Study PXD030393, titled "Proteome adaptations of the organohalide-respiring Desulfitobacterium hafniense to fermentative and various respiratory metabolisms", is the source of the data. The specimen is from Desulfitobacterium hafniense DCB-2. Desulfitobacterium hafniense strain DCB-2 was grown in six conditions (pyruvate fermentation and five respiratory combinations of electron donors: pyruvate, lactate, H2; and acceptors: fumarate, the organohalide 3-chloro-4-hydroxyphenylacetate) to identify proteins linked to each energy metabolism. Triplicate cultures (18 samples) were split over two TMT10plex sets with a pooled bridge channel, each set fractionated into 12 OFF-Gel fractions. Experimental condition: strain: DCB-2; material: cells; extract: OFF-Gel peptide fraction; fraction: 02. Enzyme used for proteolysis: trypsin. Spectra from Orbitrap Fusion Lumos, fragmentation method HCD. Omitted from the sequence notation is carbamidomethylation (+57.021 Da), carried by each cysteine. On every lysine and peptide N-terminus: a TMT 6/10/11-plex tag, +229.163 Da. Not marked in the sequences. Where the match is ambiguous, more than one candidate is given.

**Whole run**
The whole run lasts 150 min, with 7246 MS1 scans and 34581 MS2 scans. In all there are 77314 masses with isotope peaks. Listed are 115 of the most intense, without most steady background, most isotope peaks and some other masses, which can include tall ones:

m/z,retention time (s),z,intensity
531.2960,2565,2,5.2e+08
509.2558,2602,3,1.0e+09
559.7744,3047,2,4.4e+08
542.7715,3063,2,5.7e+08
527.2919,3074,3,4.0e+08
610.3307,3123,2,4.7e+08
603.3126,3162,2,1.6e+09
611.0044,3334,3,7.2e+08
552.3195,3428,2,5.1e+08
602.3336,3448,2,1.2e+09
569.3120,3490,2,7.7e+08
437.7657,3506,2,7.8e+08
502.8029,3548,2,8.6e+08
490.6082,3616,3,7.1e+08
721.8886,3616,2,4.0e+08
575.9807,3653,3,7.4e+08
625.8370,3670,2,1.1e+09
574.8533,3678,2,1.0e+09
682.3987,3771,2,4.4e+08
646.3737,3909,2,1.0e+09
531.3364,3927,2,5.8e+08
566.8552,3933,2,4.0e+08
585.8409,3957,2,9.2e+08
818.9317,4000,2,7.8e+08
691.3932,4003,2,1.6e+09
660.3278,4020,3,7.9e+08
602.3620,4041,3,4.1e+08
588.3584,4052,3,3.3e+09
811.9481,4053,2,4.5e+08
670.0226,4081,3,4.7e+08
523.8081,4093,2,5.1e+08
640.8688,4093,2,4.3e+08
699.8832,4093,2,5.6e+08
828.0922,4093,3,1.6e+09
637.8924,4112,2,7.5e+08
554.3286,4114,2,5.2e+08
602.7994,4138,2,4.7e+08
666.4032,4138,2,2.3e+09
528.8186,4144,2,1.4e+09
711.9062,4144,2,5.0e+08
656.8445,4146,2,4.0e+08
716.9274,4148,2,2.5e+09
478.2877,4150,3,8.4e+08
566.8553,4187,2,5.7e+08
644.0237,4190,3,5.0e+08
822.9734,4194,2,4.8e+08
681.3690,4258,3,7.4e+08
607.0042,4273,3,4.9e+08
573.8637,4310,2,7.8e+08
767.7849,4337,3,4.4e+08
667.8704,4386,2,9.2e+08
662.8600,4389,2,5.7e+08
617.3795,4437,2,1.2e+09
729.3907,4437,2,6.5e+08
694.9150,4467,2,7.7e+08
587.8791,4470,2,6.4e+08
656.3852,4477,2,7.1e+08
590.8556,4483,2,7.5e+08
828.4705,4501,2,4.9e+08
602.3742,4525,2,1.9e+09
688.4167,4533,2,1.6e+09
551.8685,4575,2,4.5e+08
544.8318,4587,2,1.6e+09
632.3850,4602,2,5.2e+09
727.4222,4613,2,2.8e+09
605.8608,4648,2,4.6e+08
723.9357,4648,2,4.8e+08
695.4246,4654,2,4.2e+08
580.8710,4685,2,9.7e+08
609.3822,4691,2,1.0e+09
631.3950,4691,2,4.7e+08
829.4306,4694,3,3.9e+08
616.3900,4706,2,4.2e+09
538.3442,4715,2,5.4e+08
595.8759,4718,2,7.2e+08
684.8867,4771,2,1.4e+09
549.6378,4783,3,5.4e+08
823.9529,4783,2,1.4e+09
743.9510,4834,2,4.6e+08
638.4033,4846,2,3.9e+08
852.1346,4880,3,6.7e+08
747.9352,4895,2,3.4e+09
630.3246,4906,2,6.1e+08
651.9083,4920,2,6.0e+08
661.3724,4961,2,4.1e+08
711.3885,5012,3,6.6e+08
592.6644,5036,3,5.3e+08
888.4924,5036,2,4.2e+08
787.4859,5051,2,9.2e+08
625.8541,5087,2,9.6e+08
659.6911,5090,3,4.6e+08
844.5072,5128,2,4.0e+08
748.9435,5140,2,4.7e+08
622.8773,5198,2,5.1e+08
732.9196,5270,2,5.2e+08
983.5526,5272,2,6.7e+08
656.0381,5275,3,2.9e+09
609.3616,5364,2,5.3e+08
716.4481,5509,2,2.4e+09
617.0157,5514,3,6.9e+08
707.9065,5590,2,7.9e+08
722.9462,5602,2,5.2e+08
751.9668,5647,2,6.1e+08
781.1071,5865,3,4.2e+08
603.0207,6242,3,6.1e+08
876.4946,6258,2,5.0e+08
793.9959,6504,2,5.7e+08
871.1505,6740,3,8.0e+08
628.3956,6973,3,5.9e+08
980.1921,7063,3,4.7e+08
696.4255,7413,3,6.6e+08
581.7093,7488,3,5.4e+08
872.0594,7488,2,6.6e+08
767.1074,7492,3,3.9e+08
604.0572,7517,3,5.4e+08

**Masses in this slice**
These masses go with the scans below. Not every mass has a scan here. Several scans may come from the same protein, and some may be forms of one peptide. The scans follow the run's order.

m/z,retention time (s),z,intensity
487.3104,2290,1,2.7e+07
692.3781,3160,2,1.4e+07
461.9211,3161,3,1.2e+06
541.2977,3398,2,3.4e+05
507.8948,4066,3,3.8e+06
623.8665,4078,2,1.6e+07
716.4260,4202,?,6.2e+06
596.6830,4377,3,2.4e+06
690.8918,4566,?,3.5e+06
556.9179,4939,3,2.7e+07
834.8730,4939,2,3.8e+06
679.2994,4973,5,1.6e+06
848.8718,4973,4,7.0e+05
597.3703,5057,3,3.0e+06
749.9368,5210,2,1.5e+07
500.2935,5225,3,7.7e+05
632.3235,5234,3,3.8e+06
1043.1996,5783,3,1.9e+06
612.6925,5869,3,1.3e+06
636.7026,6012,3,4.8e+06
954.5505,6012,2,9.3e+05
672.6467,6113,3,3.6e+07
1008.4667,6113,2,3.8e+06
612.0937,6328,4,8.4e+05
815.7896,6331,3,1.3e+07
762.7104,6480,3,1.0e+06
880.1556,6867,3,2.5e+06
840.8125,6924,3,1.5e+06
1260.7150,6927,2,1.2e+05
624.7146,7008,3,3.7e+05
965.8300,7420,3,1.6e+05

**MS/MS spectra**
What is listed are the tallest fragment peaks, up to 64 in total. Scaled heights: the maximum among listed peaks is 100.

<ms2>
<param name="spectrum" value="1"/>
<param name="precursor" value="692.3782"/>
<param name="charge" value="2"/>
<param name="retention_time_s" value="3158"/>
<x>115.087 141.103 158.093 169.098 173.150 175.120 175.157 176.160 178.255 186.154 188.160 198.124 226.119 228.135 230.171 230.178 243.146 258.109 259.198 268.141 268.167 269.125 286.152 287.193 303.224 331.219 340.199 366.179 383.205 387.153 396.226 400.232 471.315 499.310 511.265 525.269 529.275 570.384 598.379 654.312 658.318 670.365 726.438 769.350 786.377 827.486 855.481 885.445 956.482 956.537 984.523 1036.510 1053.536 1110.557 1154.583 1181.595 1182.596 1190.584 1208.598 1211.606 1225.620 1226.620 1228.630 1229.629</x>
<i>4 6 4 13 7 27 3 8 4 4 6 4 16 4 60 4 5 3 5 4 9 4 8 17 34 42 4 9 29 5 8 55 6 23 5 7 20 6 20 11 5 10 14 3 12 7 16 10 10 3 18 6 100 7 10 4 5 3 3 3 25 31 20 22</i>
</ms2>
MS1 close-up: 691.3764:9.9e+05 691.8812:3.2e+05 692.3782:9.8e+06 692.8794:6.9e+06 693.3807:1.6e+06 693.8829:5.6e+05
ID: TPAVQEEPQR (99%)
From: Probable septum site-determining protein MinC (minC, B8FUT2)
Explained peaks:
| m/z | ion |
|---|---|
| 141.103 | internal-PA-CO |
| 158.093 | y1-NH3 |
| 169.098 | internal-PA |
| 175.120 | y1 |
| 198.124 | internal-PQ-CO |
| 226.119 | internal-PQ |
| 228.135 | internal-VQ |
| 230.171 | whole tag |
| 258.109 | internal-QE |
| 268.167 | internal-PAV |
| 286.152 | y2-NH3 |
| 303.224 | a1 |
| 331.219 | b1 |
| 383.205 | y3-NH3 |
| 387.153 | internal-QEE |
| 396.226 | internal-PAVQ |
| 400.232 | y3 |
| 471.315 | a3 |
| 499.310 | b3 |
| 511.265 | y4-H2O |
| 525.269 | internal-PAVQE |
| 529.275 | y4 |
| 570.384 | a4 |
| 598.379 | b4 |
| 654.312 | internal-PAVQEE |
| 658.318 | y5 |
| 726.438 | b5 |
| 769.350 | y6-NH3 |
| 786.377 | y6 |
| 827.486 | a6 |
| 855.481 | b6 |
| 885.445 | y7 |
| 956.482 | y8 |
| 984.523 | b7 |
| 1036.510 | y9-NH3 |
| 1053.536 | y9 |

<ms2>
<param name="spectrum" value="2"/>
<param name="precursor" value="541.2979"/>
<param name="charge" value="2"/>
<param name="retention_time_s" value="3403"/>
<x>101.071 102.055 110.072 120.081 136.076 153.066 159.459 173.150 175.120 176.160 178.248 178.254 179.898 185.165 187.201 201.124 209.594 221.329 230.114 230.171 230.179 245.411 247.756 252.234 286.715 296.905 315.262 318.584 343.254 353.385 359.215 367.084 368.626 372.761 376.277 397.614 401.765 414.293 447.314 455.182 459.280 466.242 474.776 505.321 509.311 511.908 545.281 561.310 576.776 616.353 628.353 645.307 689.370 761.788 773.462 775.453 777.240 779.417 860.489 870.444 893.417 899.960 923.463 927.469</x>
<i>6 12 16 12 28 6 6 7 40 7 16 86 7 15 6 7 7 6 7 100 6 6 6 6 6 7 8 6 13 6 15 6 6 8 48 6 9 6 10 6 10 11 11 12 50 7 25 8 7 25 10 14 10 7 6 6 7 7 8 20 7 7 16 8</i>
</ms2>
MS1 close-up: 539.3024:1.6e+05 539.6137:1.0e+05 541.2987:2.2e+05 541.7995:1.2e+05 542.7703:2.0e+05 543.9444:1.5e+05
ID: LASDYQR (40%); or something unlisted (60%)
From: DNA polymerase IV (dinB, B8G1R4), if the peptide is right
Explained peaks:
| m/z | ion |
|---|---|
| 101.071 | immonium Q |
| 136.076 | immonium Y |
| 175.120 | y1 |
| 230.171 | whole tag |
| 315.262 | a1 |
| 343.254 | b1 |
| 414.293 | b2 |
| 466.242 | y3 |
| 616.353 | b4 |
| 779.417 | b5 |

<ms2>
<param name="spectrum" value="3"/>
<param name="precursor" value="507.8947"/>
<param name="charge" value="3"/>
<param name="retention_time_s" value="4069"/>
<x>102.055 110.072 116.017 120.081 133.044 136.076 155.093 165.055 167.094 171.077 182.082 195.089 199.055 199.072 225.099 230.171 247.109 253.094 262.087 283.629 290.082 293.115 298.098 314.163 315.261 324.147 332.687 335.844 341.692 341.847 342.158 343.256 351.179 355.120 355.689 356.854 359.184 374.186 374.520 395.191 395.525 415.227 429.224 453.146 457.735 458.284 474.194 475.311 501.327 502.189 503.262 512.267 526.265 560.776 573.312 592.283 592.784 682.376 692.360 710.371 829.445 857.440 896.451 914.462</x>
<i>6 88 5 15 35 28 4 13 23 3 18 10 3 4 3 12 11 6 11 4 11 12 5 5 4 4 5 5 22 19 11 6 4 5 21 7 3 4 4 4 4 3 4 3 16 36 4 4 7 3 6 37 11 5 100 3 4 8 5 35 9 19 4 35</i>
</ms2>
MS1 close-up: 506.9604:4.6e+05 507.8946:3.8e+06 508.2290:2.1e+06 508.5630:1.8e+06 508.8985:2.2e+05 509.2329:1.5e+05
ID: IDDHFGHCEY (99%)
From: Dinitrogenase iron-molybdenum cofactor biosynthesis protein (Dhaf_0222, B8G0M1)
Explained peaks:
| m/z | ion |
|---|---|
| 102.055 | immonium E |
| 110.072 | immonium H |
| 120.081 | immonium F |
| 133.044 | immonium C(cam) |
| 136.076 | immonium Y |
| 167.094 | internal-GH-CO |
| 182.082 | y1 |
| 195.089 | internal-GH |
| 225.099 | internal-DH-CO |
| 230.171 | whole tag |
| 253.094 | internal-DH |
| 262.087 | internal-CE-CO |
| 290.082 | internal-CE |
| 293.115 | y2-H2O |
| 298.098 | internal-HC |
| 315.261 | a1 |
| 342.158 | internal-HFG |
| 343.256 | b1 |
| 355.120 | internal-GHC |
| 355.689 | b4^2+ |
| 429.224 | b5^2+ |
| 453.146 | y3-H2O |
| 457.735 | b6^2+ |
| 458.284 | b2 |
| 502.189 | internal-FGHC |
| 526.265 | b7^2+ |
| 573.312 | b3 |
| 682.376 | a4 |
| 692.360 | b4-H2O |
| 710.371 | b4 |
| 829.445 | a5 |
| 857.440 | b5 |
| 896.451 | b6-H2O |
| 914.462 | b6 |

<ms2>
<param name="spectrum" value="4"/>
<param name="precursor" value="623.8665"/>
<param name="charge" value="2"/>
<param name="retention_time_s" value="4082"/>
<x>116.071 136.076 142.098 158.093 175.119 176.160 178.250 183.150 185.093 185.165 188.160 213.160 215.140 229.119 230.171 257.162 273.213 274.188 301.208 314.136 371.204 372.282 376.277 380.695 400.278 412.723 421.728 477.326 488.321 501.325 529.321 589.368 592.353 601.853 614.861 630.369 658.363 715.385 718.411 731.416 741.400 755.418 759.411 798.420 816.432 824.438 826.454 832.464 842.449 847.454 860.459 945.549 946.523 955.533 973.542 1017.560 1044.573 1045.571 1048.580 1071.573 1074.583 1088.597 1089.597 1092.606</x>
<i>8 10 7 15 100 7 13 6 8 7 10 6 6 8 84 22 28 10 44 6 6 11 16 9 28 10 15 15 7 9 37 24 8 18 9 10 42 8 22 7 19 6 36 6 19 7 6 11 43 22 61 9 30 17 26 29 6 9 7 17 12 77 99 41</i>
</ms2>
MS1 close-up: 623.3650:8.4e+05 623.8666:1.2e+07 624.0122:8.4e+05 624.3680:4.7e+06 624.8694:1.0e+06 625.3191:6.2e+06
ID: AVEETTLVR (99%)
From: ABC transporter related (Dhaf_2470, B8FU84)
Explained peaks:
| m/z | ion |
|---|---|
| 158.093 | y1-NH3 |
| 175.119 | y1 |
| 185.165 | internal-LV-CO |
| 213.160 | internal-LV |
| 215.140 | internal-TL |
| 229.119 | internal-VE |
| 230.171 | whole tag |
| 257.162 | y2-NH3 |
| 273.213 | a1 |
| 274.188 | y2 |
| 301.208 | b1 |
| 372.282 | a2 |
| 400.278 | b2 |
| 488.321 | y4 |
| 501.325 | a3 |
| 529.321 | b3 |
| 589.368 | y5 |
| 614.861 | prec-H2O^2+ |
| 630.369 | a4 |
| 658.363 | b4 |
| 718.411 | y6 |
| 731.416 | a5 |
| 741.400 | b5-H2O |
| 759.411 | b5 |
| 832.464 | a6 |
| 842.449 | b6-H2O |
| 847.454 | y7 |
| 860.459 | b6 |
| 945.549 | a7 |
| 946.523 | y8 |
| 955.533 | b7-H2O |
| 973.542 | b7 |

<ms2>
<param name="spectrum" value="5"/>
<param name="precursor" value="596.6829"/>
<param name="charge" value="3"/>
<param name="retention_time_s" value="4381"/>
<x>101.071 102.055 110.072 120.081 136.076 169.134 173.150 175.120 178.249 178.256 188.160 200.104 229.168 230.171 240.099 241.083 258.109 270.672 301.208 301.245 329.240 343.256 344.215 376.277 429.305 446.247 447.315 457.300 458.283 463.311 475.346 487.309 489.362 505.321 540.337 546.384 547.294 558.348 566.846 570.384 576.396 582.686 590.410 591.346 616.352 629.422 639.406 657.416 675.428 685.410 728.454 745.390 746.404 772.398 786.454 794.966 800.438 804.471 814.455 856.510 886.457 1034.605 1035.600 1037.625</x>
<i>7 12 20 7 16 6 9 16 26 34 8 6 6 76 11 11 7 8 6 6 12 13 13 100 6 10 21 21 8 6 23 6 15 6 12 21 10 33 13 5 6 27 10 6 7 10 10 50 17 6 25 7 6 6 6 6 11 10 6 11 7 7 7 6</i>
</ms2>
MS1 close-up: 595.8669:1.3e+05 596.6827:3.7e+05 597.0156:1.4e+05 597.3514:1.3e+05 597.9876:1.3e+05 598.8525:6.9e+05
ID: NITVAQQEEAVK (99%)
From: Cobalamin B12-binding domain protein (Dhaf_0906, B8FY82)
Explained peaks:
| m/z | ion |
|---|---|
| 101.071 | immonium Q |
| 102.055 | immonium E |
| 230.171 | whole tag |
| 344.215 | b1 |
| 376.277 | y1 |
| 429.305 | a2 |
| 457.300 | b2 |
| 475.346 | y2 |
| 540.337 | b3-H2O |
| 546.384 | y3 |
| 558.348 | b3 |
| 629.422 | a4 |
| 639.406 | b4-H2O |
| 657.416 | b4 |
| 675.428 | y4 |
| 728.454 | b5 |
| 786.454 | y5-H2O |
| 804.471 | y5 |
| 856.510 | b6 |

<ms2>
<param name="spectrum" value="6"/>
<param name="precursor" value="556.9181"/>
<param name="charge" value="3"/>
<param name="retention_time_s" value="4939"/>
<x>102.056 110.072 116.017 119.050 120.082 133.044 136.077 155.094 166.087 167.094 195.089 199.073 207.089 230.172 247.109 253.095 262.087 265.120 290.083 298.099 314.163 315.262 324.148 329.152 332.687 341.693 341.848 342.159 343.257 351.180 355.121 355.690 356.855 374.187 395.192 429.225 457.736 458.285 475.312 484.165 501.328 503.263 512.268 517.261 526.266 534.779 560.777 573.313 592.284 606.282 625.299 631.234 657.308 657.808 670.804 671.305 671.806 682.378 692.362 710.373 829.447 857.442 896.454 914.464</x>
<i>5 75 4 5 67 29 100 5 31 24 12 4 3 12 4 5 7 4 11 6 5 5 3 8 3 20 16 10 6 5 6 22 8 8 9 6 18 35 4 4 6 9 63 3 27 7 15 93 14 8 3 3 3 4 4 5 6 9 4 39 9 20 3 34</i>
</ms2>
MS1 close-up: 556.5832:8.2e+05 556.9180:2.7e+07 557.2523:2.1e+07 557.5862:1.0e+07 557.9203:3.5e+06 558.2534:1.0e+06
Compared with scan 3, this peptide measures about 147.07 Da heavier. The peaks in common include that scan's b3, b4, b4^2+, b5, b5^2+, b6, b6^2+ and b7^2+. Shifted by that mass: that scan's y1 to 329.152 (y2 here).
ID: IDDHFGHCEYF (99%)
From: Dinitrogenase iron-molybdenum cofactor biosynthesis protein (Dhaf_0222, B8G0M1)
Explained peaks:
| m/z | ion |
|---|---|
| 102.056 | immonium E |
| 110.072 | immonium H |
| 120.082 | immonium F |
| 133.044 | immonium C(cam) |
| 136.077 | immonium Y |
| 166.087 | y1 |
| 167.094 | internal-GH-CO |
| 195.089 | internal-GH |
| 230.172 | whole tag |
| 253.095 | internal-DH |
| 262.087 | internal-CE-CO |
| 290.083 | internal-CE |
| 298.099 | internal-HC |
| 315.262 | a1 |
| 329.152 | y2 |
| 342.159 | internal-HFG |
| 343.257 | b1 |
| 355.121 | internal-GHC |
| 355.690 | b4^2+ |
| 429.225 | b5^2+ |
| 457.736 | b6^2+ |
| 458.285 | b2 |
| 484.165 | internal-GHCE |
| 517.261 | b7-H2O^2+ |
| 526.266 | b7^2+ |
| 573.313 | b3 |
| 606.282 | b8^2+ |
| 670.804 | b9^2+ |
| 671.305 | b9^2+ iso1 |
| 671.806 | b9^2+ iso2 |
| 682.378 | a4 |
| 692.362 | b4-H2O |
| 710.373 | b4 |
| 829.447 | a5 |
| 857.442 | b5 |
| 896.454 | b6-H2O |
| 914.464 | b6 |

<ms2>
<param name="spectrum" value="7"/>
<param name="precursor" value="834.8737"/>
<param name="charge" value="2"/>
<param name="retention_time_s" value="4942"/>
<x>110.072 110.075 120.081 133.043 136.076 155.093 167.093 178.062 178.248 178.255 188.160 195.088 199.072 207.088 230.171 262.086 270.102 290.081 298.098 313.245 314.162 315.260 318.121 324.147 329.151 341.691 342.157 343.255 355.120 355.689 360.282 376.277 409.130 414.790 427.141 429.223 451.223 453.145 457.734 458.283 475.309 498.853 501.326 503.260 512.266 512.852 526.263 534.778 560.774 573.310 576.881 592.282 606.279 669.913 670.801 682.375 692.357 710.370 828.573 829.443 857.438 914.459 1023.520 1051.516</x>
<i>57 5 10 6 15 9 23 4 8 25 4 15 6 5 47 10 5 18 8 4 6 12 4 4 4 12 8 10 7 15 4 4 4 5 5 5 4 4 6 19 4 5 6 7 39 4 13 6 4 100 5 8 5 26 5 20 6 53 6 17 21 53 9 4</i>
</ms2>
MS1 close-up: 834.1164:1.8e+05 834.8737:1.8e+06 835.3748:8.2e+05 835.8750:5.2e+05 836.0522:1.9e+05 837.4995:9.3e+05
The same neutral mass as scan 6, in a different charge state and at about the same time. The peaks in common include scan 6's b5, b5^2+, b6, b6^2+, b7^2+, b8^2+, b9^2+ and y2.
ID: IDDHFGHCEYF (99%)
From: Dinitrogenase iron-molybdenum cofactor biosynthesis protein (Dhaf_0222, B8G0M1)
Explained peaks:
| m/z | ion |
|---|---|
| 110.072 | immonium H |
| 120.081 | immonium F |
| 133.043 | immonium C(cam) |
| 136.076 | immonium Y |
| 167.093 | internal-GH-CO |
| 195.088 | internal-GH |
| 230.171 | whole tag |
| 262.086 | internal-CE-CO |
| 270.102 | internal-HC-CO |
| 290.081 | internal-CE |
| 298.098 | internal-HC |
| 315.260 | a1 |
| 329.151 | y2 |
| 342.157 | internal-HFG |
| 343.255 | b1 |
| 355.120 | internal-GHC |
| 409.130 | internal-HCE-H2O |
| 427.141 | internal-HCE |
| 429.223 | b5^2+ |
| 453.145 | internal-CEY |
| 457.734 | b6^2+ |
| 458.283 | b2 |
| 526.263 | b7^2+ |
| 573.310 | b3 |
| 606.279 | b8^2+ |
| 670.801 | b9^2+ |
| 682.375 | a4 |
| 692.357 | b4-H2O |
| 710.370 | b4 |
| 829.443 | a5 |
| 857.438 | b5 |
| 914.459 | b6 |
| 1023.520 | a7 |
| 1051.516 | b7 |

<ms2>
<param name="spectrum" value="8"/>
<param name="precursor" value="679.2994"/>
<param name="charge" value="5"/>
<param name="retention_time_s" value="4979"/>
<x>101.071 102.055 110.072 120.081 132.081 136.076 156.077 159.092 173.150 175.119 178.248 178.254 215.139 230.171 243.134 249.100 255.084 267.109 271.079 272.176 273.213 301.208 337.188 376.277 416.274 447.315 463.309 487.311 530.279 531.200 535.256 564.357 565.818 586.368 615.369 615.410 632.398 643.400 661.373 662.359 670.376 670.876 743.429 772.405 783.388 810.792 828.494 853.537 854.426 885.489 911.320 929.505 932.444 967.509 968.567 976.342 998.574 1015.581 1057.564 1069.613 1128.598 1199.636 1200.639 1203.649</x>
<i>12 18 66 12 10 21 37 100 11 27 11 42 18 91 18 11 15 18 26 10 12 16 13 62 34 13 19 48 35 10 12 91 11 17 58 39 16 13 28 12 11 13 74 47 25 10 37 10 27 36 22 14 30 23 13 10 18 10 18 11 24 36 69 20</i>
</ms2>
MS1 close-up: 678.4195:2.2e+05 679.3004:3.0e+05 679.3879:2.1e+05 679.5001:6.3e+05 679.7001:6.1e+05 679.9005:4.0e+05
ID: SVAQQWLEGTLEDSGDSCHEHEHSCQH (90%)
From: Dinitrogenase iron-molybdenum cofactor biosynthesis protein (Dhaf_0222, B8G0M1)
Explained peaks:
| m/z | ion |
|---|---|
| 101.071 | immonium Q |
| 102.055 | immonium E |
| 110.072 | immonium H |
| 156.077 | y1 |
| 159.092 | immonium W |
| 230.171 | whole tag |
| 267.109 | y2-NH3 |
| 416.274 | b2 |
| 487.311 | b3 |
| 531.200 | y4 |
| 615.369 | b4 |
| 743.429 | b5 |
| 911.320 | y15^2+ |
| 929.505 | b6 |

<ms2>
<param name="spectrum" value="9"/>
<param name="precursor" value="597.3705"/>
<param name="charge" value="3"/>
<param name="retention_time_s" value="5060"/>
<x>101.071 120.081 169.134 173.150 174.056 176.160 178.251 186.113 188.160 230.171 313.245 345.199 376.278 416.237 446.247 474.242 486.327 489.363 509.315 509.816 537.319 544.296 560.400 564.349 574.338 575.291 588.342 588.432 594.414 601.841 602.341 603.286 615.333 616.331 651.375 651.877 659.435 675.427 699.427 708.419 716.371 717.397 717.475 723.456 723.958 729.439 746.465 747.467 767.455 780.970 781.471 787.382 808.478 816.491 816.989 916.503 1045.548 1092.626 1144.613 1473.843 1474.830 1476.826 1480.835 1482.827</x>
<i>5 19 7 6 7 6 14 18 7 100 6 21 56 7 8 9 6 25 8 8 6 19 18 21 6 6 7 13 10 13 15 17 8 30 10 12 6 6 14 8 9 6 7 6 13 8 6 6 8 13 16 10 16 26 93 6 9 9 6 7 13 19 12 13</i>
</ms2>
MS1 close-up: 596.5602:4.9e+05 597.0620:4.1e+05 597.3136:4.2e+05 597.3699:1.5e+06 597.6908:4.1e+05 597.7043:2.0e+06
ID: DEELKEVLK (99%)
From: Methyl-accepting chemotaxis sensory transducer (Dhaf_4040, B8FT34)
Explained peaks:
| m/z | ion |
|---|---|
| 230.171 | whole tag |
| 345.199 | b1 |
| 376.278 | y1 |
| 446.247 | a2 |
| 474.242 | b2 |
| 489.363 | y2 |
| 537.319 | b5^2+ |
| 575.291 | a3 |
| 588.432 | y3 |
| 594.414 | y6^2+ |
| 601.841 | b6^2+ |
| 602.341 | b6^2+ iso1 |
| 603.286 | b3 |
| 651.375 | b7^2+ |
| 651.877 | b7^2+ iso1 |
| 716.371 | b4 |
| 717.475 | y4 |
| 723.456 | y8^2+ |
| 729.439 | internal-EELK |

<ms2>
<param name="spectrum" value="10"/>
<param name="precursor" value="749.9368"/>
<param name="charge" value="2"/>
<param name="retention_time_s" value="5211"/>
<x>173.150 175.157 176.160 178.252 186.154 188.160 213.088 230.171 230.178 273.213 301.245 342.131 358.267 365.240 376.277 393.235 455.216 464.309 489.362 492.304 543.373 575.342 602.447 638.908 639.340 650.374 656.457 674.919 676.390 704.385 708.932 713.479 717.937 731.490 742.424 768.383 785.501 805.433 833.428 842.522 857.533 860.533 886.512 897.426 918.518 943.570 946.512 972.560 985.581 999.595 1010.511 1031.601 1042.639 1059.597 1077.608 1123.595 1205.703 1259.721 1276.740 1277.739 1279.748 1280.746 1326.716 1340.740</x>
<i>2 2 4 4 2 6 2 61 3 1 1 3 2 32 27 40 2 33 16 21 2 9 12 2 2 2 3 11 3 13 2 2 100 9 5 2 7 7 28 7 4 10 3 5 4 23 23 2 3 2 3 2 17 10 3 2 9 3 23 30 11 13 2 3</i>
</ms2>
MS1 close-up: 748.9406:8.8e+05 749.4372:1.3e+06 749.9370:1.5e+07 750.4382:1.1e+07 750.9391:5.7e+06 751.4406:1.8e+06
ID: YVM[+15.9949]EELLK (99%)
From: Phosphoglucosamine mutase (glmM, Q24NW7)
Explained peaks:
| m/z | ion |
|---|---|
| 230.171 | whole tag |
| 358.267 | y1-H2O |
| 365.240 | a1 |
| 376.277 | y1 |
| 393.235 | b1 |
| 464.309 | a2 |
| 489.362 | y2 |
| 492.304 | b2 |
| 575.342 | b3-CH4SO |
| 602.447 | y3 |
| 639.340 | b3 |
| 704.385 | b4-CH4SO |
| 713.479 | y4-H2O |
| 717.937 | prec-CH4SO^2+ |
| 731.490 | y4 |
| 768.383 | b4 |
| 833.428 | b5-CH4SO |
| 842.522 | y5-H2O |
| 860.533 | y5 |
| 897.426 | b5 |
| 943.570 | y6-CH4SO |
| 946.512 | b6-CH4SO |
| 1010.511 | b6 |
| 1042.639 | y7-CH4SO |
| 1059.597 | b7-CH4SO |
| 1123.595 | b7 |

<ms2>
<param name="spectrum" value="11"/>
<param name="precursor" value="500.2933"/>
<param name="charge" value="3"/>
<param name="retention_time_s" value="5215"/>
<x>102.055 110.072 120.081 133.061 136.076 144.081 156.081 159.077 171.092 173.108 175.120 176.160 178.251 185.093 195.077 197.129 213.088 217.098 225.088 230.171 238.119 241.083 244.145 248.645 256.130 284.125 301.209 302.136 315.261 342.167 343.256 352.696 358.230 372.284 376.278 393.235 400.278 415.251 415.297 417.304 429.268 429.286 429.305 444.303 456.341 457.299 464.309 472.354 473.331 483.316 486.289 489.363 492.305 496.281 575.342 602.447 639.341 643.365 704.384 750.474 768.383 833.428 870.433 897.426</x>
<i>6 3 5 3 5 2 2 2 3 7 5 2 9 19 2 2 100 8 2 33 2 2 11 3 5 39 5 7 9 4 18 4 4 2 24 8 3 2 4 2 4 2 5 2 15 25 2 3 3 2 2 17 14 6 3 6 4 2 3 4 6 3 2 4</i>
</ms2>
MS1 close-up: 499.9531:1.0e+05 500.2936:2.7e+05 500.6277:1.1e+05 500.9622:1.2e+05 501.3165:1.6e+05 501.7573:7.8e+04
The same neutral mass as scan 10, in a different charge state and at about the same time. The peaks in common include scan 10's b1, b2, b3, b4, b5, y1, y2 and y3.
ID: YVM[+15.9949]EELLK (99%)
From: Phosphoglucosamine mutase (glmM, Q24NW7)
Explained peaks:
| m/z | ion |
|---|---|
| 102.055 | immonium E |
| 136.076 | immonium Y |
| 230.171 | whole tag |
| 376.278 | y1 |
| 393.235 | b1 |
| 464.309 | a2 |
| 489.363 | y2 |
| 492.305 | b2 |
| 575.342 | b3-CH4SO |
| 602.447 | y3 |
| 639.341 | b3 |
| 704.384 | b4-CH4SO |
| 768.383 | b4 |
| 833.428 | b5-CH4SO |
| 897.426 | b5 |

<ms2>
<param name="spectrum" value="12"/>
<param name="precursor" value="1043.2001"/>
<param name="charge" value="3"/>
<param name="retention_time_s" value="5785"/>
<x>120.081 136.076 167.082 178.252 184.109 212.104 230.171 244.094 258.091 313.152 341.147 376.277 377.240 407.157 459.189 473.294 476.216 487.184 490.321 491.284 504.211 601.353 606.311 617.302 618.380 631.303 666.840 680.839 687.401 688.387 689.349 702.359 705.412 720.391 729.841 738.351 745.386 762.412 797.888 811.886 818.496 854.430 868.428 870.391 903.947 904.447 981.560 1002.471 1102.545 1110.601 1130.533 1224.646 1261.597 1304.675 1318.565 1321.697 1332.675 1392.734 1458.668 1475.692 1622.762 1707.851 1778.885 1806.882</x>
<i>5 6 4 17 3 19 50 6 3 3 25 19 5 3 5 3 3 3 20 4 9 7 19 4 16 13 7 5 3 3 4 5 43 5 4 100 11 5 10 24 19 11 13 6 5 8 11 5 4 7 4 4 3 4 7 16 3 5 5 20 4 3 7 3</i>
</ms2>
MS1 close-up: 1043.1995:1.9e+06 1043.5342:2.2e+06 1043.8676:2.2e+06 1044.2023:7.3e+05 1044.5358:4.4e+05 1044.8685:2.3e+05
ID: FNDRPCQNVDFLAPNEYLSQNK (99%)
From: N-acetyltransferase (Dhaf_1571, B8FP96)
Explained peaks:
| m/z | ion |
|---|---|
| 120.081 | immonium F |
| 136.076 | immonium Y |
| 184.109 | internal-PN-CO |
| 212.104 | internal-PN |
| 230.171 | whole tag |
| 244.094 | internal-NE |
| 258.091 | internal-PC |
| 341.147 | internal-PNE |
| 376.277 | y1 |
| 377.240 | b1 |
| 407.157 | internal-NEY |
| 473.294 | y2-NH3 |
| 476.216 | internal-NVDF |
| 490.321 | y2 |
| 491.284 | b2 |
| 504.211 | internal-PNEY |
| 601.353 | y3-NH3 |
| 606.311 | b3 |
| 618.380 | y3 |
| 631.303 | b8^2+ |
| 680.839 | b9^2+ |
| 687.401 | y4-H2O |
| 688.387 | y4-NH3 |
| 705.412 | y4 |
| 729.841 | b10-NH3^2+ |
| 738.351 | b10^2+ |
| 745.386 | b4-NH3 |
| 762.412 | b4 |
| 811.886 | b11^2+ |
| 818.496 | y5 |
| 868.428 | b12^2+ |
| 903.947 | b13^2+ |
| 904.447 | b13^2+ iso1 |
| 981.560 | y6 |
| 1002.471 | b6-NH3 |
| 1110.601 | y7 |
| 1130.533 | b7-NH3 |
| 1224.646 | y8 |
| 1261.597 | b8 |
| 1304.675 | y9-NH3 |
| 1321.697 | y9 |
| 1392.734 | y10 |
| 1458.668 | b10-NH3 |
| 1475.692 | b10 |
| 1622.762 | b11 |
| 1778.885 | a13 |
| 1806.882 | b13 |

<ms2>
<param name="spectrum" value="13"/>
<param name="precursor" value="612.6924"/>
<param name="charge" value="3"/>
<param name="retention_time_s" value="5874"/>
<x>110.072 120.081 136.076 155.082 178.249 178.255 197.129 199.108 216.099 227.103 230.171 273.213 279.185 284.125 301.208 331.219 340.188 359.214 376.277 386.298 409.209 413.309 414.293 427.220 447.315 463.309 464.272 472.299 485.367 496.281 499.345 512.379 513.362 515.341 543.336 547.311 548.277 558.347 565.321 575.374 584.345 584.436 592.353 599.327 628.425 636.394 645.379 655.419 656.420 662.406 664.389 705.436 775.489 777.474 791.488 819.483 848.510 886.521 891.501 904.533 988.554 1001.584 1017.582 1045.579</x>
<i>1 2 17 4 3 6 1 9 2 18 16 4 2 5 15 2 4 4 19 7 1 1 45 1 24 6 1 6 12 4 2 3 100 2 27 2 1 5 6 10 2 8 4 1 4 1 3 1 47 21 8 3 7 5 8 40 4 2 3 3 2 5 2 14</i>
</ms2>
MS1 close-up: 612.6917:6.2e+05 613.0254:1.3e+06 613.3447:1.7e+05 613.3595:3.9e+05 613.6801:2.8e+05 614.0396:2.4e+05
ID: SFTVIAPGELESK (90%)
From: DNA polymerase IV (dinB, B8G1R4)
Explained peaks:
| m/z | ion |
|---|---|
| 120.081 | immonium F |
| 230.171 | whole tag |
| 376.277 | y1 |
| 463.309 | y2 |
| 464.272 | b2 |
| 547.311 | b3-H2O |
| 565.321 | b3 |
| 592.353 | y3 |
| 636.394 | a4 |
| 664.389 | b4 |
| 705.436 | y4 |
| 777.474 | b5 |
| 848.510 | b6 |
| 891.501 | y6 |
| 988.554 | y7 |

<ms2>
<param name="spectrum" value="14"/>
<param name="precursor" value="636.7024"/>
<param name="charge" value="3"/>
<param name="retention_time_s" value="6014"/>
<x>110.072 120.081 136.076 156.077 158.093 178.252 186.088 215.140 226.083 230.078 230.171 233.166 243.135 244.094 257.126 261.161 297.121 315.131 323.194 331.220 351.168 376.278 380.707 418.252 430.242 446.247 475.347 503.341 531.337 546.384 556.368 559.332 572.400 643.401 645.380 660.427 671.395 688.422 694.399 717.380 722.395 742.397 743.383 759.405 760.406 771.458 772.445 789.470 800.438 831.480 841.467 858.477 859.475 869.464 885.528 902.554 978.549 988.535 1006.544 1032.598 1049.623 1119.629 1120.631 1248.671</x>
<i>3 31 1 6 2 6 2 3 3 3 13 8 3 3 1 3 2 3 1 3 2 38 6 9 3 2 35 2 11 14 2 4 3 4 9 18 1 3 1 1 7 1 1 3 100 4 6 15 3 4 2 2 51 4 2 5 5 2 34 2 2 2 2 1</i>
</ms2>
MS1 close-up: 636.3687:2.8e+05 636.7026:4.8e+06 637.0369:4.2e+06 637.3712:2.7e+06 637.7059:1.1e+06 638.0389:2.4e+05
ID: TSLNDVFIENAVK (99%)
From: Uncharacterized protein (Dhaf_3302, B8G2H0)
Explained peaks:
| m/z | ion |
|---|---|
| 120.081 | immonium F |
| 158.093 | internal-NA-CO |
| 186.088 | internal-NA |
| 215.140 | internal-IE-CO |
| 226.083 | internal-EN-H2O |
| 230.078 | internal-ND |
| 230.171 | whole tag |
| 233.166 | internal-FI-CO |
| 243.135 | internal-IE |
| 244.094 | internal-EN |
| 261.161 | internal-FI |
| 297.121 | internal-ENA-H2O |
| 315.131 | internal-ENA |
| 331.220 | b1 |
| 376.278 | y1 |
| 418.252 | b2 |
| 475.347 | y2 |
| 503.341 | a3 |
| 531.337 | b3 |
| 546.384 | y3 |
| 643.401 | y4-NH3 |
| 645.380 | b4 |
| 660.427 | y4 |
| 742.397 | b5-H2O |
| 743.383 | b5-NH3 |
| 760.406 | b5 |
| 771.458 | y5-H2O |
| 772.445 | y5-NH3 |
| 789.470 | y5 |
| 831.480 | a6 |
| 841.467 | b6-H2O |
| 859.475 | b6 |
| 885.528 | y6-NH3 |
| 902.554 | y6 |
| 978.549 | a7 |
| 988.535 | b7-H2O |
| 1006.544 | b7 |
| 1032.598 | y7-NH3 |
| 1049.623 | y7 |
| 1119.629 | b8 |
| 1120.631 | b8 iso1 |
| 1248.671 | b9 |

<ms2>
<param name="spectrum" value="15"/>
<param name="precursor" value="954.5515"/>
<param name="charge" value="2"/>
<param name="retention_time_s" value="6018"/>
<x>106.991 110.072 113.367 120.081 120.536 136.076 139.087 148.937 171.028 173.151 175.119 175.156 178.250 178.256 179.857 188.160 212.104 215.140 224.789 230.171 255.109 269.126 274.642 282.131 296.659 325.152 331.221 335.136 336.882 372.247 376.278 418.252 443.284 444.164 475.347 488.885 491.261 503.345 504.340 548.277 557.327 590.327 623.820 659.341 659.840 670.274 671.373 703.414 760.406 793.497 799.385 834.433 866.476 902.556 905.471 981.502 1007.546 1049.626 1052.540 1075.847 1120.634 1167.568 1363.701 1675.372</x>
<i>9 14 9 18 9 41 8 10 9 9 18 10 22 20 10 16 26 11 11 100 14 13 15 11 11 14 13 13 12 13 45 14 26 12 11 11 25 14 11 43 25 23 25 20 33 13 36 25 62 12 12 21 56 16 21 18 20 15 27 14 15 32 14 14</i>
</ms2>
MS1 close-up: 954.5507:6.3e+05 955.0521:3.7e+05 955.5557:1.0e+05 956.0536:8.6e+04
Same neutral mass as scan 14, at another charge and at about the same time. The peaks in common include that scan's b1, b2, b5, y1, y2, y6 and y7.
ID: TSLNDVFIENAVK (99%)
From: Uncharacterized protein (Dhaf_3302, B8G2H0)
Explained peaks:
| m/z | ion |
|---|---|
| 120.081 | immonium F |
| 230.171 | whole tag |
| 331.221 | b1 |
| 376.278 | y1 |
| 418.252 | b2 |
| 475.347 | y2 |
| 503.345 | a3 |
| 760.406 | b5 |
| 902.556 | y6 |
| 1049.626 | y7 |

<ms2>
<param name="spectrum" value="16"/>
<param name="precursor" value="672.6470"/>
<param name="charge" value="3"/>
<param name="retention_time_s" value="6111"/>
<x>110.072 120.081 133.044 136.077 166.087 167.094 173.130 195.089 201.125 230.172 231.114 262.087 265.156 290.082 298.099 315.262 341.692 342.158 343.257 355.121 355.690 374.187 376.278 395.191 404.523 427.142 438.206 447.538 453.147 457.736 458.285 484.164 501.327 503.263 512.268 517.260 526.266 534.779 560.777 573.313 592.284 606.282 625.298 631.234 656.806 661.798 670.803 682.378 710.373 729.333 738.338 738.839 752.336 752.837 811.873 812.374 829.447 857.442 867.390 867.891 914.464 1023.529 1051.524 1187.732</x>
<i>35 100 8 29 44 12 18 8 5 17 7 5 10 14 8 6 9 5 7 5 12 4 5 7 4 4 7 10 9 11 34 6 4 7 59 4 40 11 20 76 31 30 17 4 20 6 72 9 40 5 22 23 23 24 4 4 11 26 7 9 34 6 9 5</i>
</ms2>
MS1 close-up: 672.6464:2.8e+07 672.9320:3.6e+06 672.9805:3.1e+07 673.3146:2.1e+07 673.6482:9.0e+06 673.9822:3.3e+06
Compared with scan 7, this peptide measures about 347.19 Da heavier. Shared peaks include scan 7's b4, b5, b6, b6^2+, b7, b7^2+, b8^2+ and b9^2+.
ID: IDDHFGHCEYFTVF (99%)
From: Dinitrogenase iron-molybdenum cofactor biosynthesis protein (Dhaf_0222, B8G0M1)
Explained peaks:
| m/z | ion |
|---|---|
| 110.072 | immonium H |
| 120.081 | immonium F |
| 133.044 | immonium C(cam) |
| 136.077 | immonium Y |
| 166.087 | y1 |
| 167.094 | internal-GH-CO |
| 173.130 | internal-TV-CO |
| 195.089 | internal-GH |
| 201.125 | internal-TV |
| 230.172 | whole tag |
| 262.087 | internal-CE-CO |
| 265.156 | y2 |
| 290.082 | internal-CE |
| 298.099 | internal-HC |
| 315.262 | a1 |
| 342.158 | internal-HFG |
| 343.257 | b1 |
| 355.121 | internal-GHC |
| 355.690 | b4^2+ |
| 427.142 | internal-HCE |
| 453.147 | internal-CEY |
| 457.736 | b6^2+ |
| 458.285 | b2 |
| 484.164 | internal-GHCE |
| 517.260 | b7-H2O^2+ |
| 526.266 | b7^2+ |
| 573.313 | b3 |
| 606.282 | b8^2+ |
| 661.798 | b9-H2O^2+ |
| 670.803 | b9^2+ |
| 682.378 | a4 |
| 710.373 | b4 |
| 752.336 | b10^2+ |
| 752.837 | b10^2+ iso1 |
| 829.447 | a5 |
| 857.442 | b5 |
| 867.390 | b12-H2O^2+ |
| 867.891 | b12-H2O^2+ iso1 |
| 914.464 | b6 |
| 1023.529 | a7 |
| 1051.524 | b7 |

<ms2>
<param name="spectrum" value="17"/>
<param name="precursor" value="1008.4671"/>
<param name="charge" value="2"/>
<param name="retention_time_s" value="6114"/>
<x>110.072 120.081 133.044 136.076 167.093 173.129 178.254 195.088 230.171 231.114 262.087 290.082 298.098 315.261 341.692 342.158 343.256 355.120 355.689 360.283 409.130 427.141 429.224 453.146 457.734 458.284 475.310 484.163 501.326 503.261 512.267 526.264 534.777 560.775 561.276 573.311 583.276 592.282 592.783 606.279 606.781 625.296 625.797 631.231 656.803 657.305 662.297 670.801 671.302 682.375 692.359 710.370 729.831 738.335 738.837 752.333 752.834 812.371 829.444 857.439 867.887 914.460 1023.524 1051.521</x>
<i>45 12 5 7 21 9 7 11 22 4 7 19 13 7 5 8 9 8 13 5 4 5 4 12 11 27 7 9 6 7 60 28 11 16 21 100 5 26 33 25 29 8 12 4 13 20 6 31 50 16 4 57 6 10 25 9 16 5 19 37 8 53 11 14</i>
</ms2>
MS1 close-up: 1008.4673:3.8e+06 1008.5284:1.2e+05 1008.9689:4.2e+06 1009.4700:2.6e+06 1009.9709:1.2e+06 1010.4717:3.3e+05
Same neutral mass as scan 16, at another charge and at about the same time. Recurring here: that scan's b4, b5, b6, b7, b7^2+, b8^2+, b9^2+ and b10^2+.
ID: IDDHFGHCEYFTVF (99%)
From: Dinitrogenase iron-molybdenum cofactor biosynthesis protein (Dhaf_0222, B8G0M1)
Explained peaks:
| m/z | ion |
|---|---|
| 110.072 | immonium H |
| 120.081 | immonium F |
| 133.044 | immonium C(cam) |
| 136.076 | immonium Y |
| 167.093 | internal-GH-CO |
| 195.088 | internal-GH |
| 230.171 | whole tag |
| 262.087 | internal-CE-CO |
| 290.082 | internal-CE |
| 298.098 | internal-HC |
| 315.261 | a1 |
| 342.158 | internal-HFG |
| 343.256 | b1 |
| 355.120 | internal-GHC |
| 409.130 | internal-HCE-H2O |
| 427.141 | internal-HCE |
| 453.146 | internal-CEY |
| 458.284 | b2 |
| 484.163 | internal-GHCE |
| 526.264 | b7^2+ |
| 573.311 | b3 |
| 606.279 | b8^2+ |
| 606.781 | b8^2+ iso1 |
| 670.801 | b9^2+ |
| 671.302 | b9^2+ iso1 |
| 682.375 | a4 |
| 692.359 | b4-H2O |
| 710.370 | b4 |
| 752.333 | b10^2+ |
| 752.834 | b10^2+ iso1 |
| 829.444 | a5 |
| 857.439 | b5 |
| 914.460 | b6 |
| 1023.524 | a7 |
| 1051.521 | b7 |

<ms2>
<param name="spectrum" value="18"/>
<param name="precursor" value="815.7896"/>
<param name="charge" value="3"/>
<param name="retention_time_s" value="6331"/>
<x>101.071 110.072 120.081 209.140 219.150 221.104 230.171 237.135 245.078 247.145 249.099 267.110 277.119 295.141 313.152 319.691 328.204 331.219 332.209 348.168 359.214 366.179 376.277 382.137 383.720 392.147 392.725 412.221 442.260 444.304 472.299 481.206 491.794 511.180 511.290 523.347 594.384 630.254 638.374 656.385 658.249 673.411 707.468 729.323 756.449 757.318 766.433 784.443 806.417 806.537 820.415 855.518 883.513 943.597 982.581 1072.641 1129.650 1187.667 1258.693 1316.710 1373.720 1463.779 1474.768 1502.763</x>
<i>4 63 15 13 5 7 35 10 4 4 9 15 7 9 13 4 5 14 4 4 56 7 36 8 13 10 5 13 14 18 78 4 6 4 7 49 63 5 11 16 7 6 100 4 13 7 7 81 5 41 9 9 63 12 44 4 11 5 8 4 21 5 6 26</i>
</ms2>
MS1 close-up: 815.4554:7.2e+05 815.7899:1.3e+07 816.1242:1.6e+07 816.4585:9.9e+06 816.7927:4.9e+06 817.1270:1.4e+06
ID: EIPSQVVFEDEHVLAFK (99%)
From: Histidine triad (HIT) protein (Dhaf_4293, B8FUM8)
Explained peaks:
| m/z | ion |
|---|---|
| 101.071 | immonium Q |
| 110.072 | immonium H |
| 120.081 | immonium F |
| 209.140 | internal-HV-CO |
| 219.150 | internal-VF-CO |
| 230.171 | whole tag |
| 237.135 | internal-HV |
| 245.078 | internal-ED |
| 247.145 | internal-VF |
| 249.099 | internal-EH-H2O |
| 267.110 | internal-EH |
| 277.119 | internal-FE |
| 295.141 | internal-PSQ-H2O |
| 313.152 | internal-PSQ |
| 331.219 | a1 |
| 348.168 | internal-EHV-H2O |
| 359.214 | b1 |
| 366.179 | internal-EHV |
| 376.277 | y1 |
| 382.137 | internal-DEH |
| 392.147 | internal-FED |
| 412.221 | internal-PSQV |
| 444.304 | a2 |
| 472.299 | b2 |
| 481.206 | internal-DEHV |
| 511.180 | internal-EDEH |
| 511.290 | internal-PSQVV |
| 523.347 | y2 |
| 594.384 | y3 |
| 638.374 | b4-H2O |
| 656.385 | b4 |
| 707.468 | y4 |
| 756.449 | a5 |
| 766.433 | b5-H2O |
| 784.443 | b5 |
| 806.537 | y5 |
| 820.415 | b12^2+ |
| 855.518 | a6 |
| 883.513 | b6 |
| 943.597 | y6 |
| 982.581 | b7 |
| 1072.641 | y7 |
| 1129.650 | b8 |
| 1187.667 | y8 |
| 1258.693 | b9 |
| 1316.710 | y9 |
| 1373.720 | b10 |
| 1463.779 | y10 |
| 1474.768 | a11 |
| 1502.763 | b11 |

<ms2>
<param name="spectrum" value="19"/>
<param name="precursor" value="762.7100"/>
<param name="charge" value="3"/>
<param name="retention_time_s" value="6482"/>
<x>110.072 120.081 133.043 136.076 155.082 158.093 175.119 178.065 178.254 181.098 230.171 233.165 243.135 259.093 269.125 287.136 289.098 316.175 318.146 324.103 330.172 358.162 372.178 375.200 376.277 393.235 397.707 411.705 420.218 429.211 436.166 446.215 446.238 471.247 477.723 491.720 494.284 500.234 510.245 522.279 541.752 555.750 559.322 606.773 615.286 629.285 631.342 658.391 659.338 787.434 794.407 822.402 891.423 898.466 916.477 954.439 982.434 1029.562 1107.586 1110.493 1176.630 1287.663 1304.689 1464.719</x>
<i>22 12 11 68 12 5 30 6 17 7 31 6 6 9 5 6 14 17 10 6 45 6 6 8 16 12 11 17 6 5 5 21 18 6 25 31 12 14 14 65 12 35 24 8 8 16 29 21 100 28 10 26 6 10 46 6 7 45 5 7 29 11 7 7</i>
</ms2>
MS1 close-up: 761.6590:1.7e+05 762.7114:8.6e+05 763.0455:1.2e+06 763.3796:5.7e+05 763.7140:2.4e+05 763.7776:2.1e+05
ID: YEHYCQFLEEVIAAER (99%)
From: Small ribosomal subunit biogenesis GTPase RsgA (rsgA, B8FS71)
Explained peaks:
| m/z | ion |
|---|---|
| 110.072 | immonium H |
| 120.081 | immonium F |
| 133.043 | immonium C(cam) |
| 136.076 | immonium Y |
| 158.093 | y1-NH3 |
| 175.119 | y1 |
| 230.171 | whole tag |
| 243.135 | internal-LE |
| 259.093 | internal-EE |
| 287.136 | y2-NH3 |
| 289.098 | internal-CQ |
| 324.103 | internal-YC |
| 330.172 | b3^2+ |
| 358.162 | internal-EEV |
| 372.178 | internal-LEE |
| 375.200 | y3 |
| 393.235 | b1 |
| 411.705 | b4^2+ |
| 429.211 | y4-NH3 |
| 436.166 | internal-CQF |
| 446.238 | y4 |
| 471.247 | internal-LEEV |
| 491.720 | b5^2+ |
| 494.284 | a2 |
| 522.279 | b2 |
| 555.750 | b6^2+ |
| 559.322 | y5 |
| 629.285 | b7^2+ |
| 631.342 | a3 |
| 658.391 | y6 |
| 659.338 | b3 |
| 787.434 | y7 |
| 794.407 | a4 |
| 822.402 | b4 |
| 898.466 | y8-H2O |
| 916.477 | y8 |
| 954.439 | a5 |
| 982.434 | b5 |
| 1029.562 | y9 |
| 1110.493 | b6 |
| 1176.630 | y10 |
| 1287.663 | y11-NH3 |
| 1304.689 | y11 |
| 1464.719 | y12 |

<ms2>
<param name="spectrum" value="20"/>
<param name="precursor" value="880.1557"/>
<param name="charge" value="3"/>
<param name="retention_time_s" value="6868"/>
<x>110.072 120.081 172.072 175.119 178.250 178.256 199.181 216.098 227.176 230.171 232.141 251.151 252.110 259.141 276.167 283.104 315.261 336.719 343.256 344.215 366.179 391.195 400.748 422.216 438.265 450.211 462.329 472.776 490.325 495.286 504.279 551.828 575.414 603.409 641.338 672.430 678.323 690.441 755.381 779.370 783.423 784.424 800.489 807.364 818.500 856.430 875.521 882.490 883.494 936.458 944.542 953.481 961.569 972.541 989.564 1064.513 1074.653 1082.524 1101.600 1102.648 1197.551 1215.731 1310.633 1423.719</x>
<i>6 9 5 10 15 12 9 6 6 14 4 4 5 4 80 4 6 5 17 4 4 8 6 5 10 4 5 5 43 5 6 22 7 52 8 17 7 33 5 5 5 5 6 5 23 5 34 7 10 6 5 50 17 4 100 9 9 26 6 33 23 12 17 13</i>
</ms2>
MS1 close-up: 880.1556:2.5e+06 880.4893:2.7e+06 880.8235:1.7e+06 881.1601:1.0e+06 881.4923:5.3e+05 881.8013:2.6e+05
ID: LFLSQGNLLLLDEPTNHLDTR (99%)
From: ABC transporter related (Dhaf_2470, B8FU84)
Explained peaks:
| m/z | ion |
|---|---|
| 110.072 | immonium H |
| 120.081 | immonium F |
| 172.072 | internal-GN |
| 175.119 | y1 |
| 199.181 | internal-LL-CO |
| 216.098 | internal-SQ |
| 227.176 | internal-LL |
| 230.171 | whole tag |
| 251.151 | internal-HL |
| 252.110 | internal-NH |
| 259.141 | y2-NH3 |
| 276.167 | y2 |
| 315.261 | a1 |
| 343.256 | b1 |
| 366.179 | internal-HLD |
| 391.195 | y3 |
| 450.211 | internal-PTNH |
| 462.329 | a2 |
| 490.325 | b2 |
| 504.279 | y4 |
| 575.414 | a3 |
| 603.409 | b3 |
| 641.338 | y5 |
| 672.430 | b4-H2O |
| 678.323 | internal-PTNHLD |
| 690.441 | b4 |
| 755.381 | y6 |
| 800.489 | b5-H2O |
| 818.500 | b5 |
| 856.430 | y7 |
| 875.521 | b6 |
| 936.458 | y8-NH3 |
| 953.481 | y8 |
| 961.569 | a7 |
| 972.541 | b7-NH3 |
| 989.564 | b7 |
| 1064.513 | y9-H2O |
| 1074.653 | a8 |
| 1082.524 | y9 |
| 1102.648 | b8 |
| 1197.551 | y10 |
| 1215.731 | b9 |
| 1310.633 | y11 |
| 1423.719 | y12 |

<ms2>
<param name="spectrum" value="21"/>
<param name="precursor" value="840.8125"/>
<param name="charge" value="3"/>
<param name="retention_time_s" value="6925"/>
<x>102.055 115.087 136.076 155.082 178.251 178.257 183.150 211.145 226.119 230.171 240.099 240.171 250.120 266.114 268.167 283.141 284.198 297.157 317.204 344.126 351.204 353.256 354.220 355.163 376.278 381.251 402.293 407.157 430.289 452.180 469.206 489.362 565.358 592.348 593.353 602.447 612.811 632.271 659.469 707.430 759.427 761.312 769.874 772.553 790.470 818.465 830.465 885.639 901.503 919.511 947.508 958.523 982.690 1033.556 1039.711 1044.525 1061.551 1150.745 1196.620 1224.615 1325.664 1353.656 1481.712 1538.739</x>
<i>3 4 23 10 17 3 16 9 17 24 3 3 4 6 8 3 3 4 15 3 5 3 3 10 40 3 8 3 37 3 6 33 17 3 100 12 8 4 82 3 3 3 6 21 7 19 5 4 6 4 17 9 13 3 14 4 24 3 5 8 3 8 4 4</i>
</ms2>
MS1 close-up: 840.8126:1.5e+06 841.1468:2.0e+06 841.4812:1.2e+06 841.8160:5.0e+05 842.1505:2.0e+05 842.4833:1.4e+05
ID: SLYPQENYEQGPLLGLIK (99%)
From: Uncharacterized protein (Dhaf_3302, B8G2H0)
Explained peaks:
| m/z | ion |
|---|---|
| 102.055 | immonium E |
| 136.076 | immonium Y |
| 155.082 | internal-GP |
| 183.150 | internal-PL-CO |
| 211.145 | internal-PL |
| 226.119 | internal-PQ |
| 230.171 | whole tag |
| 268.167 | internal-GPL |
| 283.141 | internal-QGP |
| 284.198 | internal-LLG |
| 317.204 | b1 |
| 355.163 | internal-PQE |
| 376.278 | y1 |
| 381.251 | internal-GPLL |
| 402.293 | a2 |
| 407.157 | internal-ENY |
| 430.289 | b2 |
| 469.206 | internal-PQEN |
| 489.362 | y2 |
| 565.358 | a3 |
| 593.353 | b3 |
| 602.447 | y3 |
| 632.271 | internal-PQENY |
| 659.469 | y4 |
| 761.312 | internal-PQENYE |
| 772.553 | y5 |
| 790.470 | a5 |
| 818.465 | b5 |
| 885.639 | y6 |
| 919.511 | a6 |
| 947.508 | b6 |
| 982.690 | y7 |
| 1033.556 | a7 |
| 1039.711 | y8 |
| 1044.525 | b7-NH3 |
| 1061.551 | b7 |
| 1150.745 | y9-NH3 |
| 1196.620 | a8 |
| 1224.615 | b8 |
| 1325.664 | a9 |
| 1353.656 | b9 |
| 1481.712 | b10 |
| 1538.739 | b11 |

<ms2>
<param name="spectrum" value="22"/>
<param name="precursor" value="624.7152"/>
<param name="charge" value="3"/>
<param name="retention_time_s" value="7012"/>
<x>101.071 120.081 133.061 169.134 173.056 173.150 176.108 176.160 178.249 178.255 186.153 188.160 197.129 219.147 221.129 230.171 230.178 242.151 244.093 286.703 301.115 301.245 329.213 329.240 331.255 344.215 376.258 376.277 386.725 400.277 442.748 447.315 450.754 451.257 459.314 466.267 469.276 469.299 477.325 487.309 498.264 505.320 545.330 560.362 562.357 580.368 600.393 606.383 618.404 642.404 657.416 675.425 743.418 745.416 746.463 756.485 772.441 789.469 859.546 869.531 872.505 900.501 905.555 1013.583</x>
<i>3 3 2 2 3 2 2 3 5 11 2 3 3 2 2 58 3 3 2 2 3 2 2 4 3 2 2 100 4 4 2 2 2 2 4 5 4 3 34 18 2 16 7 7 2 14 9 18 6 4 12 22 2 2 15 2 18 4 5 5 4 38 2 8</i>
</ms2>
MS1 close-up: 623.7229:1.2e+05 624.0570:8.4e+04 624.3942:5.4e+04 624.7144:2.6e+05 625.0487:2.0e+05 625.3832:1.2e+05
ID: VASLGDQILAGLEK (99%)
From: Polyphosphate kinase (ppk, B8FS05)
Explained peaks:
| m/z | ion |
|---|---|
| 101.071 | immonium Q |
| 173.056 | internal-GD |
| 230.171 | whole tag |
| 242.151 | internal-QI |
| 244.093 | internal-DQ |
| 301.115 | internal-GDQ |
| 301.245 | a1 |
| 329.213 | y4-H2O^2+ |
| 329.240 | b1 |
| 376.277 | y1 |
| 400.277 | b2 |
| 459.314 | a3 |
| 469.299 | b3-H2O |
| 487.309 | b3 |
| 505.320 | y2 |
| 600.393 | b4 |
| 618.404 | y3 |
| 657.416 | b5 |
| 675.425 | y4 |
| 746.463 | y5 |
| 772.441 | b6 |
| 859.546 | y6 |
| 872.505 | a7 |
| 900.501 | b7 |
| 1013.583 | b8 |

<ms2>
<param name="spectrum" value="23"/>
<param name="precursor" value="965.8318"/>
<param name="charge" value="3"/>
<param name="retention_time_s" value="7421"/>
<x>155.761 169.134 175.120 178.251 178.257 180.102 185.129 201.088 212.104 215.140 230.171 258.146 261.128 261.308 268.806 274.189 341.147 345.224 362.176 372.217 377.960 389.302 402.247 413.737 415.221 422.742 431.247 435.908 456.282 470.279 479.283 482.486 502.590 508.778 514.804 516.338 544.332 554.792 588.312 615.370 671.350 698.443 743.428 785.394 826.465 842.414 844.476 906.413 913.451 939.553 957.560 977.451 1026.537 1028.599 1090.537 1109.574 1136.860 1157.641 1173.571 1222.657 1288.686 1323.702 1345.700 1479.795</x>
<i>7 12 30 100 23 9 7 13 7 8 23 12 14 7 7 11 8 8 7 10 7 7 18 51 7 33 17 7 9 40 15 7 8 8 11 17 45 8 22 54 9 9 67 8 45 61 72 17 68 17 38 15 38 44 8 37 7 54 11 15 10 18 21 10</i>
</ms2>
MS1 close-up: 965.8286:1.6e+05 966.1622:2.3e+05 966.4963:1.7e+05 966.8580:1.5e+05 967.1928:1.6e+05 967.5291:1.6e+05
ID: SNIAQTLAEMGVTLM[+15.9949]LAGNM[+15.9949]GEGAVR (98%)
From: Dinitrogenase iron-molybdenum cofactor biosynthesis protein (Dhaf_0222, B8G0M1)
Explained peaks:
| m/z | ion |
|---|---|
| 175.120 | y1 |
| 185.129 | internal-IA |
| 201.088 | internal-AE |
| 215.140 | internal-TL |
| 230.171 | whole tag |
| 258.146 | internal-GVT |
| 261.128 | internal-LM[+15.9949] |
| 274.189 | y2 |
| 345.224 | y3 |
| 362.176 | internal-TLM[+15.9949] |
| 402.247 | y4 |
| 415.221 | internal-TLAE |
| 431.247 | b2 |
| 516.338 | a3 |
| 544.332 | b3 |
| 588.312 | y6 |
| 615.370 | b4 |
| 671.350 | y7-CH4SO |
| 743.428 | b5 |
| 785.394 | y8-CH4SO |
| 826.465 | b6-H2O |
| 842.414 | y9-CH4SO |
| 844.476 | b6 |
| 906.413 | y9 |
| 913.451 | y10-CH4SO |
| 939.553 | b7-H2O |
| 957.560 | b7 |
| 977.451 | y10 |
| 1026.537 | y11-CH4SO |
| 1028.599 | b8 |
| 1090.537 | y11 |
| 1157.641 | b9 |
| 1173.571 | y12-CH4SO |
| 1288.686 | b10 |
| 1345.700 | b11 |

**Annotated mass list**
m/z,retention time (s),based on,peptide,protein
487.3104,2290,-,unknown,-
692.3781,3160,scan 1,TPAVQEEPQR,minC
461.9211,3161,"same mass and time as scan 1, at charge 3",TPAVQEEPQR,minC
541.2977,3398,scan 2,LASDYQR (only a guess),"dinB, if the peptide is right"
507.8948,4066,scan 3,IDDHFGHCEY,Dinitrogenase iron-molybdenum cofactor biosynthesis protein (B8G0M1)
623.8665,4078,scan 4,AVEETTLVR,ABC transporter related (B8FU84)
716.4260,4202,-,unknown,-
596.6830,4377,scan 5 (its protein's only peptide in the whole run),NITVAQQEEAVK,Cobalamin B12-binding domain protein (B8FY82) (rests on one peptide)
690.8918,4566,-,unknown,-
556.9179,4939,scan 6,IDDHFGHCEYF,Dinitrogenase iron-molybdenum cofactor biosynthesis protein (B8G0M1)
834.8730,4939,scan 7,IDDHFGHCEYF,Dinitrogenase iron-molybdenum cofactor biosynthesis protein (B8G0M1)
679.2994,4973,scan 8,SVAQQWLEGTLEDSGDSCHEHEHSCQH,Dinitrogenase iron-molybdenum cofactor biosynthesis protein (B8G0M1)
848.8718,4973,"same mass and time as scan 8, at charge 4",SVAQQWLEGTLEDSGDSCHEHEHSCQH,Dinitrogenase iron-molybdenum cofactor biosynthesis protein (B8G0M1)
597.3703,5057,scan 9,DEELKEVLK,Methyl-accepting chemotaxis sensory transducer (B8FT34)
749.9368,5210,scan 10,YVM[+15.9949]EELLK,glmM
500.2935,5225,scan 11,YVM[+15.9949]EELLK,glmM
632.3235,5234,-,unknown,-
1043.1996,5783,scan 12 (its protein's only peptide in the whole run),FNDRPCQNVDFLAPNEYLSQNK,N-acetyltransferase (B8FP96) (rests on one peptide)
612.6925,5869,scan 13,SFTVIAPGELESK,dinB
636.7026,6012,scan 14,TSLNDVFIENAVK,Uncharacterized protein (B8G2H0)
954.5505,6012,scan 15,TSLNDVFIENAVK,Uncharacterized protein (B8G2H0)
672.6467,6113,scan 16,IDDHFGHCEYFTVF,Dinitrogenase iron-molybdenum cofactor biosynthesis protein (B8G0M1)
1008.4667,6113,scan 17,IDDHFGHCEYFTVF,Dinitrogenase iron-molybdenum cofactor biosynthesis protein (B8G0M1)
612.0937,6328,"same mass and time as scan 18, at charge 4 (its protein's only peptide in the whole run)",EIPSQVVFEDEHVLAFK,Histidine triad (HIT) protein (B8FUM8) (rests on one peptide)
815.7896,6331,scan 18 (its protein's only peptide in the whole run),EIPSQVVFEDEHVLAFK,Histidine triad (HIT) protein (B8FUM8) (rests on one peptide)
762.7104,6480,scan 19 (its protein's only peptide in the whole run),YEHYCQFLEEVIAAER,rsgA (rests on one peptide)
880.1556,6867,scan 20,LFLSQGNLLLLDEPTNHLDTR,ABC transporter related (B8FU84)
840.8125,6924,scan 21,SLYPQENYEQGPLLGLIK,Uncharacterized protein (B8G2H0)
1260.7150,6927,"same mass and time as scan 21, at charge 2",SLYPQENYEQGPLLGLIK,Uncharacterized protein (B8G2H0)
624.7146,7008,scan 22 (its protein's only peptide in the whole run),VASLGDQILAGLEK,ppk (rests on one peptide)
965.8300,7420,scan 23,SNIAQTLAEMGVTLM[+15.9949]LAGNM[+15.9949]GEGAVR,Dinitrogenase iron-molybdenum cofactor biosynthesis protein (B8G0M1)

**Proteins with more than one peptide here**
- Scans 3, 6, 7, 8, 16, 17 and 23: 5 peptides of Dinitrogenase iron-molybdenum cofactor biosynthesis protein (Dhaf_0222, B8G0M1). These scans cover residues 12-25, 50-75 and 94-120 of its 120 residues.
- Scans 4 and 20: 2 peptides of ABC transporter related (Dhaf_2470, B8FU84). These scans cover residues 246-254 and 447-467 of its 620 residues.
- Scans 14, 15 and 21: 2 peptides of Uncharacterized protein (Dhaf_3302, B8G2H0). These scans cover residues 102-114 and 168-185 of its 192 residues.